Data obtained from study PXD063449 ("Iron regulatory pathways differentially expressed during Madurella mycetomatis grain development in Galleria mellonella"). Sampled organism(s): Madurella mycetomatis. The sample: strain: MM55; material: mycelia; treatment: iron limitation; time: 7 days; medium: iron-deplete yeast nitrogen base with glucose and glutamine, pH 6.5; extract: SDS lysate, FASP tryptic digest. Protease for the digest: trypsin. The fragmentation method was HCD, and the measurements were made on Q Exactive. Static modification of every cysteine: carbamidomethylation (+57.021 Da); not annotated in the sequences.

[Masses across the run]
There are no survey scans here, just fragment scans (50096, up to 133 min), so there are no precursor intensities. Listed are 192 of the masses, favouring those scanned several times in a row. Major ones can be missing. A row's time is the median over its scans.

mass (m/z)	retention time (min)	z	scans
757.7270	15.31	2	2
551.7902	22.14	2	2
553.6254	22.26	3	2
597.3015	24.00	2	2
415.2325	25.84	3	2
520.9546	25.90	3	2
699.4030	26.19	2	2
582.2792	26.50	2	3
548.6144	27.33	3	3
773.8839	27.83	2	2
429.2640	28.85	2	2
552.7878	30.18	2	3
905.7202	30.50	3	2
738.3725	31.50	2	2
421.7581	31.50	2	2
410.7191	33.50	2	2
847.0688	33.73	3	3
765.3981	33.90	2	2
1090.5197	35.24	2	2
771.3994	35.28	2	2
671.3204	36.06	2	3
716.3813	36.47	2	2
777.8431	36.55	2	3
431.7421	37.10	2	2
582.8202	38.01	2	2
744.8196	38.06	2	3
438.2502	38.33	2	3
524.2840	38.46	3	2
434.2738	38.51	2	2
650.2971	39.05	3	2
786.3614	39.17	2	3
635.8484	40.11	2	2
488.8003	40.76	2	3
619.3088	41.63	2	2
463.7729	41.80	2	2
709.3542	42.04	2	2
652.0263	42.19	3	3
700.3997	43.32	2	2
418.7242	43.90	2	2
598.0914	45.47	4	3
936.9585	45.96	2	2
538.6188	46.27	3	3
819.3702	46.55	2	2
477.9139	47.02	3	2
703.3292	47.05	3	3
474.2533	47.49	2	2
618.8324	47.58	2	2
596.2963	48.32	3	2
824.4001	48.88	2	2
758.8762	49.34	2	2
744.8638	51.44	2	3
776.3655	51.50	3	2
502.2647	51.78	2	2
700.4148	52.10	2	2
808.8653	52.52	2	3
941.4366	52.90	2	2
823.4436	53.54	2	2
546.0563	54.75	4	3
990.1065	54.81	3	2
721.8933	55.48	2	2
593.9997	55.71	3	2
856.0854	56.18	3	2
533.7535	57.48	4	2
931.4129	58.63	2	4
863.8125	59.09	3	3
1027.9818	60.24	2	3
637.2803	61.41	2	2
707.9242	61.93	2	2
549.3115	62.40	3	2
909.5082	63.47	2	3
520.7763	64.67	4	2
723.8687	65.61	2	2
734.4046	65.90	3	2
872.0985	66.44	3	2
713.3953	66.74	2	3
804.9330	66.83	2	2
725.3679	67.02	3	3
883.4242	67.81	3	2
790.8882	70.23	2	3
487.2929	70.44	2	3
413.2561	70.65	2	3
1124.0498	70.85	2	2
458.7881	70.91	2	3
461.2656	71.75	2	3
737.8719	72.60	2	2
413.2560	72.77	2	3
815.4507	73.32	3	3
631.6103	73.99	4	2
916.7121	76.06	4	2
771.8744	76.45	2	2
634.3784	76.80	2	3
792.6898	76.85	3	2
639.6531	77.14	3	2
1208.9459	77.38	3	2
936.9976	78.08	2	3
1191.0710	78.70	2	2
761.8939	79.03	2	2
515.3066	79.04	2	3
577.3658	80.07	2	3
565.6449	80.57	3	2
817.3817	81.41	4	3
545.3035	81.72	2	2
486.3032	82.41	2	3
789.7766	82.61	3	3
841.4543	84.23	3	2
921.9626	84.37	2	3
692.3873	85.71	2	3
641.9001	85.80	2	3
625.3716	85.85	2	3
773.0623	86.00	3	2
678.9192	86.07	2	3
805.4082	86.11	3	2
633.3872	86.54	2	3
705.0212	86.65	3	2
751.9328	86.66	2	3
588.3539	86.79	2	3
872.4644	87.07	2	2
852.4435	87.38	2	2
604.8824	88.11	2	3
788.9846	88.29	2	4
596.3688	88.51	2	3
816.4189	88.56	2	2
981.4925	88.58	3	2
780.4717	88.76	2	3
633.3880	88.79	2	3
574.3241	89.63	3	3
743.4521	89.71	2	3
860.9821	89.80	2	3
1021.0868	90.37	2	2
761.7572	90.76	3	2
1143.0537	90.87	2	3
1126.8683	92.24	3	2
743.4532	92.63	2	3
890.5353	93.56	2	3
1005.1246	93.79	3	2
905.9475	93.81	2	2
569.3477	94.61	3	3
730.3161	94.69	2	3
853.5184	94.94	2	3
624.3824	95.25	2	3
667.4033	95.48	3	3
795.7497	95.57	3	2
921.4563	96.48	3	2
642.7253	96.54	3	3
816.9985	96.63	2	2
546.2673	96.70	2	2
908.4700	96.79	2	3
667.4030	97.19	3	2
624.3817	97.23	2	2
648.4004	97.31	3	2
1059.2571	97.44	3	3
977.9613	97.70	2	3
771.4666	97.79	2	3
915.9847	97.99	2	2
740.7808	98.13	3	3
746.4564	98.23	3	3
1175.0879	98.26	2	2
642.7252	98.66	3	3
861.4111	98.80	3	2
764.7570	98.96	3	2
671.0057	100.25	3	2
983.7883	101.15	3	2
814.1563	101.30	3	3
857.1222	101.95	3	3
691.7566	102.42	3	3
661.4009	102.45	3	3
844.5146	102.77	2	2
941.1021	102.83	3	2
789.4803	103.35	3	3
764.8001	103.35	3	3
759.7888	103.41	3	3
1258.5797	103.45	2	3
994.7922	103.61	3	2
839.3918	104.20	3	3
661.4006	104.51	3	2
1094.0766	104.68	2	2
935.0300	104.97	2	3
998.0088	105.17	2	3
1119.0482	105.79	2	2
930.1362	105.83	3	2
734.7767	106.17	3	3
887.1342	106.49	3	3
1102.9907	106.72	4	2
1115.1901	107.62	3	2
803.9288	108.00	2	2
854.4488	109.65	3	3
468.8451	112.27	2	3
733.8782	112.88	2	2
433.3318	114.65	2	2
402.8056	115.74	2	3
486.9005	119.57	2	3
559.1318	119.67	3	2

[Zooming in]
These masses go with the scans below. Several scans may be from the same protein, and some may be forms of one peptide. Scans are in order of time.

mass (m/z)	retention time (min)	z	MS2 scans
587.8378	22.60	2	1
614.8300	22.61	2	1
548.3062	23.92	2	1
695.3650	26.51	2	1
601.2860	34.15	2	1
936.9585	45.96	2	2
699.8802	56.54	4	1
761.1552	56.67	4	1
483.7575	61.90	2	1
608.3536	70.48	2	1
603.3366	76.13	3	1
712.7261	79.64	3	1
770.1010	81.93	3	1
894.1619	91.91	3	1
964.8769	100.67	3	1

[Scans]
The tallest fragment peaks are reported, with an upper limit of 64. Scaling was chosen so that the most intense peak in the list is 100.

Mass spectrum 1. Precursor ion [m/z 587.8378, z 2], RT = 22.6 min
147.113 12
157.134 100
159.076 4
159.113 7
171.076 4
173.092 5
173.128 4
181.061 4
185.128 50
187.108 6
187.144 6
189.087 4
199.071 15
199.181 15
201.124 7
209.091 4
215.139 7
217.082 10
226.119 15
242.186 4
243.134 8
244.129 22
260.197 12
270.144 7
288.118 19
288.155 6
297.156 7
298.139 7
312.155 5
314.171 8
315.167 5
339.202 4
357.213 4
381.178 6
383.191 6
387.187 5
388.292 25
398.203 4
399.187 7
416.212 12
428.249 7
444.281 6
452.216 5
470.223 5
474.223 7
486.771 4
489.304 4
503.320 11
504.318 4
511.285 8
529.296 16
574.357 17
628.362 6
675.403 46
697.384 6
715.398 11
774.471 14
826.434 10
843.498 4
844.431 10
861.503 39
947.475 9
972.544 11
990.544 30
Annotation: y1 147.113 | y2 260.197 | y3 388.292 | y4 503.320 | y5 574.357 | y6 675.403 | y7 774.471 | y8 861.503 | y9 990.544 | b2 185.128 | b3 314.171 | y2-H2O 242.186 | y8-H2O 843.498 | y9-H2O 972.544 | y9-H2O++ 486.771 | b4-H2O 383.191 | a2 157.134 | internal SV-CO 159.113 | internal TA 173.092 | internal VT-CO 173.128 | internal SV 187.108 | internal ES-CO 189.087 | internal ES-H2O 199.071 | internal VT 201.124 | internal LE-CO 215.139 | internal ES 217.082 | internal LE 243.134 | internal DK 244.129 | internal SVT-H2O 270.144 | internal TAD 288.118 | internal SVT 288.155 | internal ADK 315.167 | internal DKL 357.213 | internal VTAD 387.187 | internal TADK 416.212 | internal ADKL 428.249
Possible identities:
#1 ALESVTADKLK [0.99]

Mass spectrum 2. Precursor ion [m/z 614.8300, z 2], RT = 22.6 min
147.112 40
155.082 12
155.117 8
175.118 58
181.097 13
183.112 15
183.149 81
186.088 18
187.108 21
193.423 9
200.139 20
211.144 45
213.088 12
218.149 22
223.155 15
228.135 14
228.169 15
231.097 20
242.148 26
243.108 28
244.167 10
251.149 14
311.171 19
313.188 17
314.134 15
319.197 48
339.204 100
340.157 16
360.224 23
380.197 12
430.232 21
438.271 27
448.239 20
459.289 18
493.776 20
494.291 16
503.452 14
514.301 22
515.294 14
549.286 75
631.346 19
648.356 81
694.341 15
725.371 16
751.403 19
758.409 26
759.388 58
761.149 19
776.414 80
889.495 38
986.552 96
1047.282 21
Annotation: y1 147.112 | y2 218.149 | y3 319.197 | y4 448.239 | y5 549.286 | y6 648.356 | y7 776.414 | y8 889.495 | y9 986.552 | y9++ 493.776 | b3 243.108 | b4 340.157 | y2-H2O 200.139 | y4-H2O 430.232 | y7-H2O 758.409 | y7-NH3 759.388 | y7-NH3++ 380.197 | internal PL-CO 183.149 | internal GQ 186.088 | internal PL 211.144 | internal TE-H2O 213.088 | internal QV 228.135 | internal TE 231.097 | internal LQ 242.148 | internal QPL 339.204 | internal PLQV 438.271
Possible identities:
#1 GGQPLQVTETAK [0.99]

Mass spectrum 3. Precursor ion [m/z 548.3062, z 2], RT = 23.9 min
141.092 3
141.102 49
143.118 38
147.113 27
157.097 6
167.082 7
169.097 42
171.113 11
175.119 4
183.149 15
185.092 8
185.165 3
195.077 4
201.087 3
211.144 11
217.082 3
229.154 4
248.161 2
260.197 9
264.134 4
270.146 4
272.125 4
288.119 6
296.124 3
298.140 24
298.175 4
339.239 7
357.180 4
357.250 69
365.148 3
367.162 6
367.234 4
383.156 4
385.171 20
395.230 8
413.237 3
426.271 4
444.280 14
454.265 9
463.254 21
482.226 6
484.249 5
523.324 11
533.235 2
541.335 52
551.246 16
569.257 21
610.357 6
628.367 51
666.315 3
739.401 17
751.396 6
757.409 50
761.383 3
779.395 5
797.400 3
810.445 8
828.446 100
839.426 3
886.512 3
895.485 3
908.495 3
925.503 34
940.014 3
Annotation: y1 147.113 | y2 260.197 | y3 357.250 | y4 444.280 | y5 541.335 | y6 628.367 | y7 757.409 | y8 828.446 | y9 925.503 | y9++ 463.254 | b2 171.113 | y3-H2O 339.239 | y4-H2O 426.271 | y5-H2O 523.324 | y6-H2O 610.357 | y7-H2O 739.401 | a2 143.118 | internal PA-CO 141.102 | internal SP-CO 157.097 | internal SP-H2O 167.082 | internal PA 169.097 | internal PL-CO 183.149 | internal SP 185.092 | internal AE 201.087 | internal PL 211.144 | internal ES 217.082 | internal SPS 272.125 | internal AES 288.119 | internal PAE 298.140 | internal SPL 298.175 | internal PAES 385.171 | internal PSPL 395.230 | internal PAESP 482.226 | internal PAESPS 569.257
Possible identities:
#1 AVPAESPSPLK [0.99]

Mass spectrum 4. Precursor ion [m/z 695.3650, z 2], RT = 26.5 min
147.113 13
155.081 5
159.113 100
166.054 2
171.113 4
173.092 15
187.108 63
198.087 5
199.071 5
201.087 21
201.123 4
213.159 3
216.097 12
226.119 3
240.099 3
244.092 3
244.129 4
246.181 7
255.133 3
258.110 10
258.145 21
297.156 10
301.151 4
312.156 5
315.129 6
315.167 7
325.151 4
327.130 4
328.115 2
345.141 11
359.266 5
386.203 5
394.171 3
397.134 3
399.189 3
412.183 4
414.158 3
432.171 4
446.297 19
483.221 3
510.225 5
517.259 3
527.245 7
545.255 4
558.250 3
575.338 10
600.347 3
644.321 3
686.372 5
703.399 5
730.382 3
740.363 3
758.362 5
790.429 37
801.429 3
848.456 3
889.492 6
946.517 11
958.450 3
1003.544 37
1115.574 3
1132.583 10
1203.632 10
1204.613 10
Annotation: y1 147.113 | y2 246.181 | y3 359.266 | y4 446.297 | y5 575.338 | y6 703.399 | y7 790.429 | y8 889.492 | y9 946.517 | y10 1003.544 | y11 1132.583 | y12 1203.632 | b2 187.108 | b3 258.145 | b6-H2O 483.221 | a2 159.113 | internal VA 171.113 | internal AE-CO 173.092 | internal SQ-H2O 198.087 | internal AE 201.087 | internal SL 201.123 | internal LV 213.159 | internal SQ 216.097 | internal GVS-H2O 226.119 | internal QE-H2O 240.099 | internal EGG 244.092 | internal GVS 244.129 | internal QE 258.110 | internal VSQ-H2O 297.156 | internal GGVS 301.151 | internal AEGG 315.129 | internal VSQ 315.167 | internal SQE-H2O 327.130 | internal SQE 345.141 | internal SQES 432.171
Possible identities:
#1 SVAEGGVSQESLVK [0.99]

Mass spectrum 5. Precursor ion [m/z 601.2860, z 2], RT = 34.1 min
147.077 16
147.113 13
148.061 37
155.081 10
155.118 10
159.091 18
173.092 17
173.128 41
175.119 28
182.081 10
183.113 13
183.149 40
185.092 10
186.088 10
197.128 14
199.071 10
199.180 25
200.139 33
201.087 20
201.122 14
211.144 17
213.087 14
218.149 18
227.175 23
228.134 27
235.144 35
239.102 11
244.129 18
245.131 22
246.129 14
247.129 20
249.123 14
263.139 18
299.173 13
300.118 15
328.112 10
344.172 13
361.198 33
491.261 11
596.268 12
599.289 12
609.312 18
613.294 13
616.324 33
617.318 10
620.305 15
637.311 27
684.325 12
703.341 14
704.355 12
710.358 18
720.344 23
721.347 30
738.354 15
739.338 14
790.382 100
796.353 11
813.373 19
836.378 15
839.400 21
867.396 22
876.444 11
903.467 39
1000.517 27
Annotation: y1 148.061 | y2 247.129 | b2 228.134 | b3 299.173 | b6 613.294 | b7 684.325 | b8 813.373 | b6-NH3 596.268 | b8-NH3 796.353 | a2 200.139
Possible identities:
#1 NLAEANAEAAVE [0.99]

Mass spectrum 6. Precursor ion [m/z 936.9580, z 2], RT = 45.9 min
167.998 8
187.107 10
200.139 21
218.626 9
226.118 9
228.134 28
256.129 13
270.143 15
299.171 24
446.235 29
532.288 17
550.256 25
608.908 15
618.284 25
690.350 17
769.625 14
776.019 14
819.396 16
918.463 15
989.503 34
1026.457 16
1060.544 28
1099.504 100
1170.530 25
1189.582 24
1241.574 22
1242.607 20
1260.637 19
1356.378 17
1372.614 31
Against scan 5, the neutral mass is about 671.34 Da heavier. The peaks in common include scan 5's b2 and b3. Moved by the same mass: that scan's y1 to 819.396 (y9 here), y2 to 918.463 (y10 here).
Annotation: y6 532.288 | y8 690.350 | y9 819.396 | y10 918.463 | y11 989.503 | y12 1060.544 | y13 1189.582 | b2 228.134 | b3 299.171 | y14-H2O 1242.607 | a2 200.139
Possible identities:
#1 NLAEANAEAAVESAAAGGTR [0.99]

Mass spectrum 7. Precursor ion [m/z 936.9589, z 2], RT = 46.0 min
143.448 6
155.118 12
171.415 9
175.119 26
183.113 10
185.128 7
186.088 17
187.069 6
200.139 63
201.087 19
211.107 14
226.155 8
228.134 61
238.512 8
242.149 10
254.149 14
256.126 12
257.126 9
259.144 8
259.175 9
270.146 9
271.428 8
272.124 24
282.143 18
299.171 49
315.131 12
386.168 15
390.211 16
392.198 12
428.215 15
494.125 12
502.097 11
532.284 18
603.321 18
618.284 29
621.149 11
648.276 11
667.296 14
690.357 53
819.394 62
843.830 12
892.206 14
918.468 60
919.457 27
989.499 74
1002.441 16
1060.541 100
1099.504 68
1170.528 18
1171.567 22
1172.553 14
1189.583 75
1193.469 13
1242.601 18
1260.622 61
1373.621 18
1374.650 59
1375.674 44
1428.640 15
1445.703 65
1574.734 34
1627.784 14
Same precursor as scan 6 and at about the same time. Shared peaks include that scan's b3, y6, y8, y9, y10, y11, y12 and y13.
Annotation: y1 175.119 | y4 390.211 | y6 532.284 | y7 603.321 | y8 690.357 | y9 819.394 | y10 918.468 | y11 989.499 | y12 1060.541 | y13 1189.583 | y14 1260.622 | y15 1374.650 | y16 1445.703 | y17 1574.734 | b2 228.134 | b3 299.171 | b4 428.215 | y2-NH3 259.144 | y13-H2O 1171.567 | y13-NH3 1172.553 | y14-H2O 1242.601 | y18-H2O 1627.784 | b2-NH3 211.107 | b3-NH3 282.143 | b7-NH3 667.296 | a2 200.139 | internal LA 185.128 | internal AN 186.088 | internal AE 201.087 | internal AAV 242.149 | internal ANA 257.126 | internal AEA 272.124 | internal EAN 315.131 | internal AEAN 386.168
Possible identities:
#1 NLAEANAEAAVESAAAGGTR [0.99]

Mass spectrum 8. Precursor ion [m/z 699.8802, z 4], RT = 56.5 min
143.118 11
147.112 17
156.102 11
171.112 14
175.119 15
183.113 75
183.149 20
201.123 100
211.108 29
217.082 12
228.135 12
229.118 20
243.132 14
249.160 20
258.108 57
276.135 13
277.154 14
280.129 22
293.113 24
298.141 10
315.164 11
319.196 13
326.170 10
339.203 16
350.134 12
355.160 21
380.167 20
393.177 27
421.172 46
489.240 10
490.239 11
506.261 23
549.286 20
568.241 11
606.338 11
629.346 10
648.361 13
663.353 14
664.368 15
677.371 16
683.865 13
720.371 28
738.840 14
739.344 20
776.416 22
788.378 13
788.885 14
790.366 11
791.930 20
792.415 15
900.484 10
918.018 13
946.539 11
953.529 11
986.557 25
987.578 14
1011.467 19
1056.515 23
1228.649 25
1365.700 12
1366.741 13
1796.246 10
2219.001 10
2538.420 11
Against scan 2, the neutral mass is about 1567.85 Da heavier. The peaks in common include that scan's y1, y3, y5, y6, y7 and y9.
Annotation: y1 147.112 | y3 319.196 | y5 549.286 | y6 648.361 | y7 776.416 | y9 986.557 | y12 1228.649 | y13 1365.700 | b2 229.118 | b2-H2O 211.108 | b3-H2O 298.141 | b4-H2O 355.160 | a2 201.123 | internal GIG 228.135 | internal SGIG 315.164 | internal QPL 339.203 | internal HGGQ 380.167
Possible identities:
#1 EVSGIGLVHAGANLIHGGQPLQVTETAK [0.90]

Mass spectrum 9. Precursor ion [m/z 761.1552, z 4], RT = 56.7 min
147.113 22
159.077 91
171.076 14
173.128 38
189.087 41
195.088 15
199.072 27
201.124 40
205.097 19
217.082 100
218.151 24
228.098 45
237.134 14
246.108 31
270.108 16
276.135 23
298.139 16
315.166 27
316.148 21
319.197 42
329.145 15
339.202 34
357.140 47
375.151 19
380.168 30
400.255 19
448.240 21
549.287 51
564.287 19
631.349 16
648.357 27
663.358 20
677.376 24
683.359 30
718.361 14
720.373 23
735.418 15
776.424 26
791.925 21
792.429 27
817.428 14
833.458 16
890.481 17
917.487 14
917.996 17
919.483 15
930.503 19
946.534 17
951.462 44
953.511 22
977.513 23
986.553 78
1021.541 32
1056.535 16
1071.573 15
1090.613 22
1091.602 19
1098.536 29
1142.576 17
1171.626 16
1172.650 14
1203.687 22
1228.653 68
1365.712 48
Compared with scan 8, the neutral mass is about 245.10 Da heavier. Shared peaks include scan 8's y1, y3, y5, y6, y9, y12 and y13.
Annotation: y1 147.113 | y2 218.151 | y3 319.197 | y4 448.240 | y5 549.287 | y6 648.357 | y9 986.553 | y11 1171.626 | y12 1228.653 | y13 1365.712 | y13++ 683.359 | y18++ 917.487 | y20++ 1021.541 | b2 159.077 | b3 246.108 | b4 375.151 | y2-NH3 201.124 | b3-H2O 228.098 | b4-H2O 357.140 | internal SE-CO 189.087 | internal HG 195.088 | internal SE-H2O 199.072 | internal SE 217.082 | internal VH 237.134 | internal SEV-H2O 298.139 | internal SGIG 315.166 | internal SEV 316.148 | internal QPL 339.202 | internal HGGQ 380.168 | y18++ isotope 917.996
Possible identities:
#1 SASEVSGIGLVHAGANLIHGGQPLQVTETAK [0.99]

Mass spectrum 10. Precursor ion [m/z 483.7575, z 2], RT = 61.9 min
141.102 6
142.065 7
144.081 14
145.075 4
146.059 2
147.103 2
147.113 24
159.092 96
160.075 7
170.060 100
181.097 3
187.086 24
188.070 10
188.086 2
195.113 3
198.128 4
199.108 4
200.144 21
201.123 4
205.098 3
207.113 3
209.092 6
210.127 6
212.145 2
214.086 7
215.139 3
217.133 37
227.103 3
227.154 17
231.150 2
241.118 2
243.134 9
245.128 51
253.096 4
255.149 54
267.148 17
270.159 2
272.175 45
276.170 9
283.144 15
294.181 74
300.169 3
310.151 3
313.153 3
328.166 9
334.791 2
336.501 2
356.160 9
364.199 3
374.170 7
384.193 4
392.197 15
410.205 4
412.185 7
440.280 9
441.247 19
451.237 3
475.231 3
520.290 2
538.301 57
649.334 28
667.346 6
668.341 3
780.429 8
Annotation: y1 147.113 | y2 294.181 | y3 441.247 | y4 538.301 | y5 667.346 | y6 780.429 | b2 300.169 | y2-H2O 276.170 | y4-H2O 520.290 | y5-H2O 649.334 | a2 272.175 | internal EPF-H2O 356.160 | internal EPF 374.170 | internal PFF 392.197 | imm(W) 159.092
Possible identities:
#1 WIEPFFK [0.99]

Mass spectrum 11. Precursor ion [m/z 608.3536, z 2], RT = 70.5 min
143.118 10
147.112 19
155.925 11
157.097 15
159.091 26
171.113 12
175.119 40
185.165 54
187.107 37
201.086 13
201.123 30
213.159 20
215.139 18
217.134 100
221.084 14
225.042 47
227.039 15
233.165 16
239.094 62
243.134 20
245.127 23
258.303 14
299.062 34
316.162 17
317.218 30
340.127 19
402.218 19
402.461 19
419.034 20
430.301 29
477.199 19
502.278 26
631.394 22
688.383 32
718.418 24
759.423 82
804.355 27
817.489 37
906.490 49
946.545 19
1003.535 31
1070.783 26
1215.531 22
Annotation: y1 147.112 | y3 317.218 | y4 430.301 | y6 688.383 | y7 759.423 | y8 906.490 | y9 1003.535 | y9++ 502.278 | b2 213.159 | a2 185.165 | internal PFA 316.162 | internal FAEE 477.199
Possible identities:
#1 VLPFAEELGLK [0.99]

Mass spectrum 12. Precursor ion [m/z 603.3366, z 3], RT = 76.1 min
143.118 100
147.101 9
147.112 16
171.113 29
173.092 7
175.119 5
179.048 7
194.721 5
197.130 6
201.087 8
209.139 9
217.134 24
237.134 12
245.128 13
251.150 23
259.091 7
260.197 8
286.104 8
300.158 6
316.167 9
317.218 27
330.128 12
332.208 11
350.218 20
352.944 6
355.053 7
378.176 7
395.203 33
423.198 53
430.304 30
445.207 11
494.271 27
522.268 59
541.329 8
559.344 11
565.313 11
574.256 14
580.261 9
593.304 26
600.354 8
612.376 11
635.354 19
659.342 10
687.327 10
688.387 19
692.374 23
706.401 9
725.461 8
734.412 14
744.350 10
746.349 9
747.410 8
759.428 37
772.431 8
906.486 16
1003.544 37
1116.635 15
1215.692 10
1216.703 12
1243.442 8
Against scan 11, this peptide measures about 592.30 Da heavier. Shared peaks include that scan's y1, y3, y4, y6, y7, y8 and y9.
Annotation: y1 147.112 | y2 260.197 | y3 317.218 | y4 430.304 | y5 559.344 | y6 688.387 | y7 759.428 | y8 906.486 | y9 1003.544 | y10 1116.635 | y11 1215.692 | b2 171.113 | b6 593.304 | b7 692.374 | y5-H2O 541.329 | a2 143.118 | a6 565.313 | internal AE-CO 173.092 | internal AE 201.087 | internal HV-CO 209.139 | internal PF-CO 217.134 | internal HV 237.134 | internal PF 245.128 | internal LH 251.150 | internal EE 259.091 | internal PFA 316.167 | internal AEE 330.128 | internal LHV 350.218 | internal GDLH 423.198 | internal PFAE 445.207 | y11 isotope 1216.703
Possible identities:
#1 AVGDLHVLPFAEELGLK [0.99]

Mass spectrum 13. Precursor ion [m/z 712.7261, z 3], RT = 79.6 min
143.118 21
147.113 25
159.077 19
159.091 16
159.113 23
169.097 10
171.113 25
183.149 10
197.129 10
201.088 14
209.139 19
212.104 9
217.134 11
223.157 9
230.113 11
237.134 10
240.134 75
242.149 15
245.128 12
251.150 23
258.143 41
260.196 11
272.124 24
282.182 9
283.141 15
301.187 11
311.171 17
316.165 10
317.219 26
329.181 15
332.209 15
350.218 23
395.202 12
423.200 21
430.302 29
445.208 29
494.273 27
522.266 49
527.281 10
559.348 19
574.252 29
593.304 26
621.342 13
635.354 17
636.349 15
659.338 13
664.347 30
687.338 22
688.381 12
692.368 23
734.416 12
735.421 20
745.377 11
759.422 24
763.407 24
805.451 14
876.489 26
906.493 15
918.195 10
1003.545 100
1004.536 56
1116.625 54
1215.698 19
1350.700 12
Compared with scan 12, the neutral mass is about 328.17 Da heavier. The peaks in common include scan 12's y4, y5, y6, y7, y8, y9, y10 and y11.
Annotation: y1 147.113 | y2 260.196 | y3 317.219 | y3++ 159.113 | y4 430.302 | y5 559.348 | y6 688.381 | y7 759.422 | y8 906.493 | y9 1003.545 | y10 1116.625 | y11 1215.698 | b2 159.077 | b3 258.143 | b4 329.181 | b3-H2O 240.134 | b4-H2O 311.171 | a4 301.187 | internal VAA 242.149 | internal VGD 272.124 | internal PFA 316.165 | internal LHV 350.218 | internal GDLH 423.200 | internal PFAE 445.208 | internal PFAEE 574.252 | internal PFAEEL 687.338
Possible identities:
#1 ASVAAVGDLHVLPFAEELGLK [0.99]

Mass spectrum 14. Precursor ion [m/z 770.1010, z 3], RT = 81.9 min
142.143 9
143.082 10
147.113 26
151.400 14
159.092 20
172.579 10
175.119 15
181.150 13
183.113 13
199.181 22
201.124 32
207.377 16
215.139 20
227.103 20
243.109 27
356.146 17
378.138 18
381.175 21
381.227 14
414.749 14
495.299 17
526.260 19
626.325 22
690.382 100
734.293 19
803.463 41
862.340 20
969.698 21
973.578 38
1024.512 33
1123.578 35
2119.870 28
Annotation: y1 147.113 | y7 690.382 | y8 803.463 | y10 973.578 | b2 143.082 | b7 626.325 | b11 1024.512 | b12 1123.578 | internal TI 215.139 | internal PE 227.103 | internal NQ 243.109
Possible identities:
#1 AALGANQPETAVLVGLLGGQSTIK [0.90]

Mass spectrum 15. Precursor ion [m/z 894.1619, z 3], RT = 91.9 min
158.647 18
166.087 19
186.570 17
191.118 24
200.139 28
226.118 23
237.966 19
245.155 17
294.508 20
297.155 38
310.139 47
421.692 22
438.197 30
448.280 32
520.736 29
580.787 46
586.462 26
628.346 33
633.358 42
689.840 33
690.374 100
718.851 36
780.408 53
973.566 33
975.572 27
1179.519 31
Annotation: y4 448.280 | y6 633.358 | y7 690.374 | y10 973.566 | b7 628.346 | a2 191.118 | internal PGA 226.118 | internal PGAA 297.155
Possible identities:
#1 AFPGAALGANQPETAVLVGLLGGQSTIK [0.60]

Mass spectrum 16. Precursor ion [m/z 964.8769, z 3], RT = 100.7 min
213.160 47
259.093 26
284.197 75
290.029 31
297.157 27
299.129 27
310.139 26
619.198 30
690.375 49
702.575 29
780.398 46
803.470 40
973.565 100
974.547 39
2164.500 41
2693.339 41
Against scan 14, the neutral mass is about 584.33 Da heavier. Recurring here: scan 14's y7, y8 and y10.
Annotation: y7 690.375 | y8 803.470 | y10 973.565 | b2 213.160 | b3 284.197 | internal PGAA 297.157
Possible identities:
#1 VLAFPGAALGANQPETAVLVGLLGGQSTIK [0.60]

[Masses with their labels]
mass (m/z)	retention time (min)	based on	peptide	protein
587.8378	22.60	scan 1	ALESVTADKLK	Cytochrome b-c1 complex subunit 2, mitochondrial (A0A175WDA3)
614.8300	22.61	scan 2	GGQPLQVTETAK	Cytochrome b-c1 complex subunit 2, mitochondrial (A0A175WDA3)
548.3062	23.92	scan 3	AVPAESPSPLK	Cytochrome b-c1 complex subunit 2, mitochondrial (A0A175WDA3)
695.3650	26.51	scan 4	SVAEGGVSQESLVK	Cytochrome b-c1 complex subunit 2, mitochondrial (A0A175WDA3)
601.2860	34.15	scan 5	NLAEANAEAAVE	Cytochrome b-c1 complex subunit 2, mitochondrial (A0A175WDA3)
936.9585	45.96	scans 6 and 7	NLAEANAEAAVESAAAGGTR	Cytochrome b-c1 complex subunit 2, mitochondrial (A0A175WDA3)
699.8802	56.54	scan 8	EVSGIGLVHAGANLIHGGQPLQVTETAK	Cytochrome b-c1 complex subunit 2, mitochondrial (A0A175WDA3)
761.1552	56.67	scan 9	SASEVSGIGLVHAGANLIHGGQPLQVTETAK	Cytochrome b-c1 complex subunit 2, mitochondrial (A0A175WDA3)
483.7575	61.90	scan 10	WIEPFFK	Cytochrome b-c1 complex subunit 2, mitochondrial (A0A175WDA3)
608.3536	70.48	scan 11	VLPFAEELGLK	Cytochrome b-c1 complex subunit 2, mitochondrial (A0A175WDA3)
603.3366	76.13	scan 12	AVGDLHVLPFAEELGLK	Cytochrome b-c1 complex subunit 2, mitochondrial (A0A175WDA3)
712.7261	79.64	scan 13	ASVAAVGDLHVLPFAEELGLK	Cytochrome b-c1 complex subunit 2, mitochondrial (A0A175WDA3)
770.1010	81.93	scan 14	AALGANQPETAVLVGLLGGQSTIK	Cytochrome b-c1 complex subunit 2, mitochondrial (A0A175WDA3)
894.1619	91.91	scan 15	AFPGAALGANQPETAVLVGLLGGQSTIK (uncertain)	Cytochrome b-c1 complex subunit 2, mitochondrial (A0A175WDA3), if the peptide is right
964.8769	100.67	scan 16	VLAFPGAALGANQPETAVLVGLLGGQSTIK (uncertain)	Cytochrome b-c1 complex subunit 2, mitochondrial (A0A175WDA3), if the peptide is right

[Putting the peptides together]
- Scans 1, 2, 3, 4, 5, 6, 7, 8, 9, 10, 11, 12, 13 and 14: 13 peptides of Cytochrome b-c1 complex subunit 2, mitochondrial (MMYC01_202011, A0A175WDA3). These scans cover residues 234-251, 279-302, 359-372, 383-424, 435-455 and 532-551 of its 551 residues. Scans 15 and 16 may belong here too.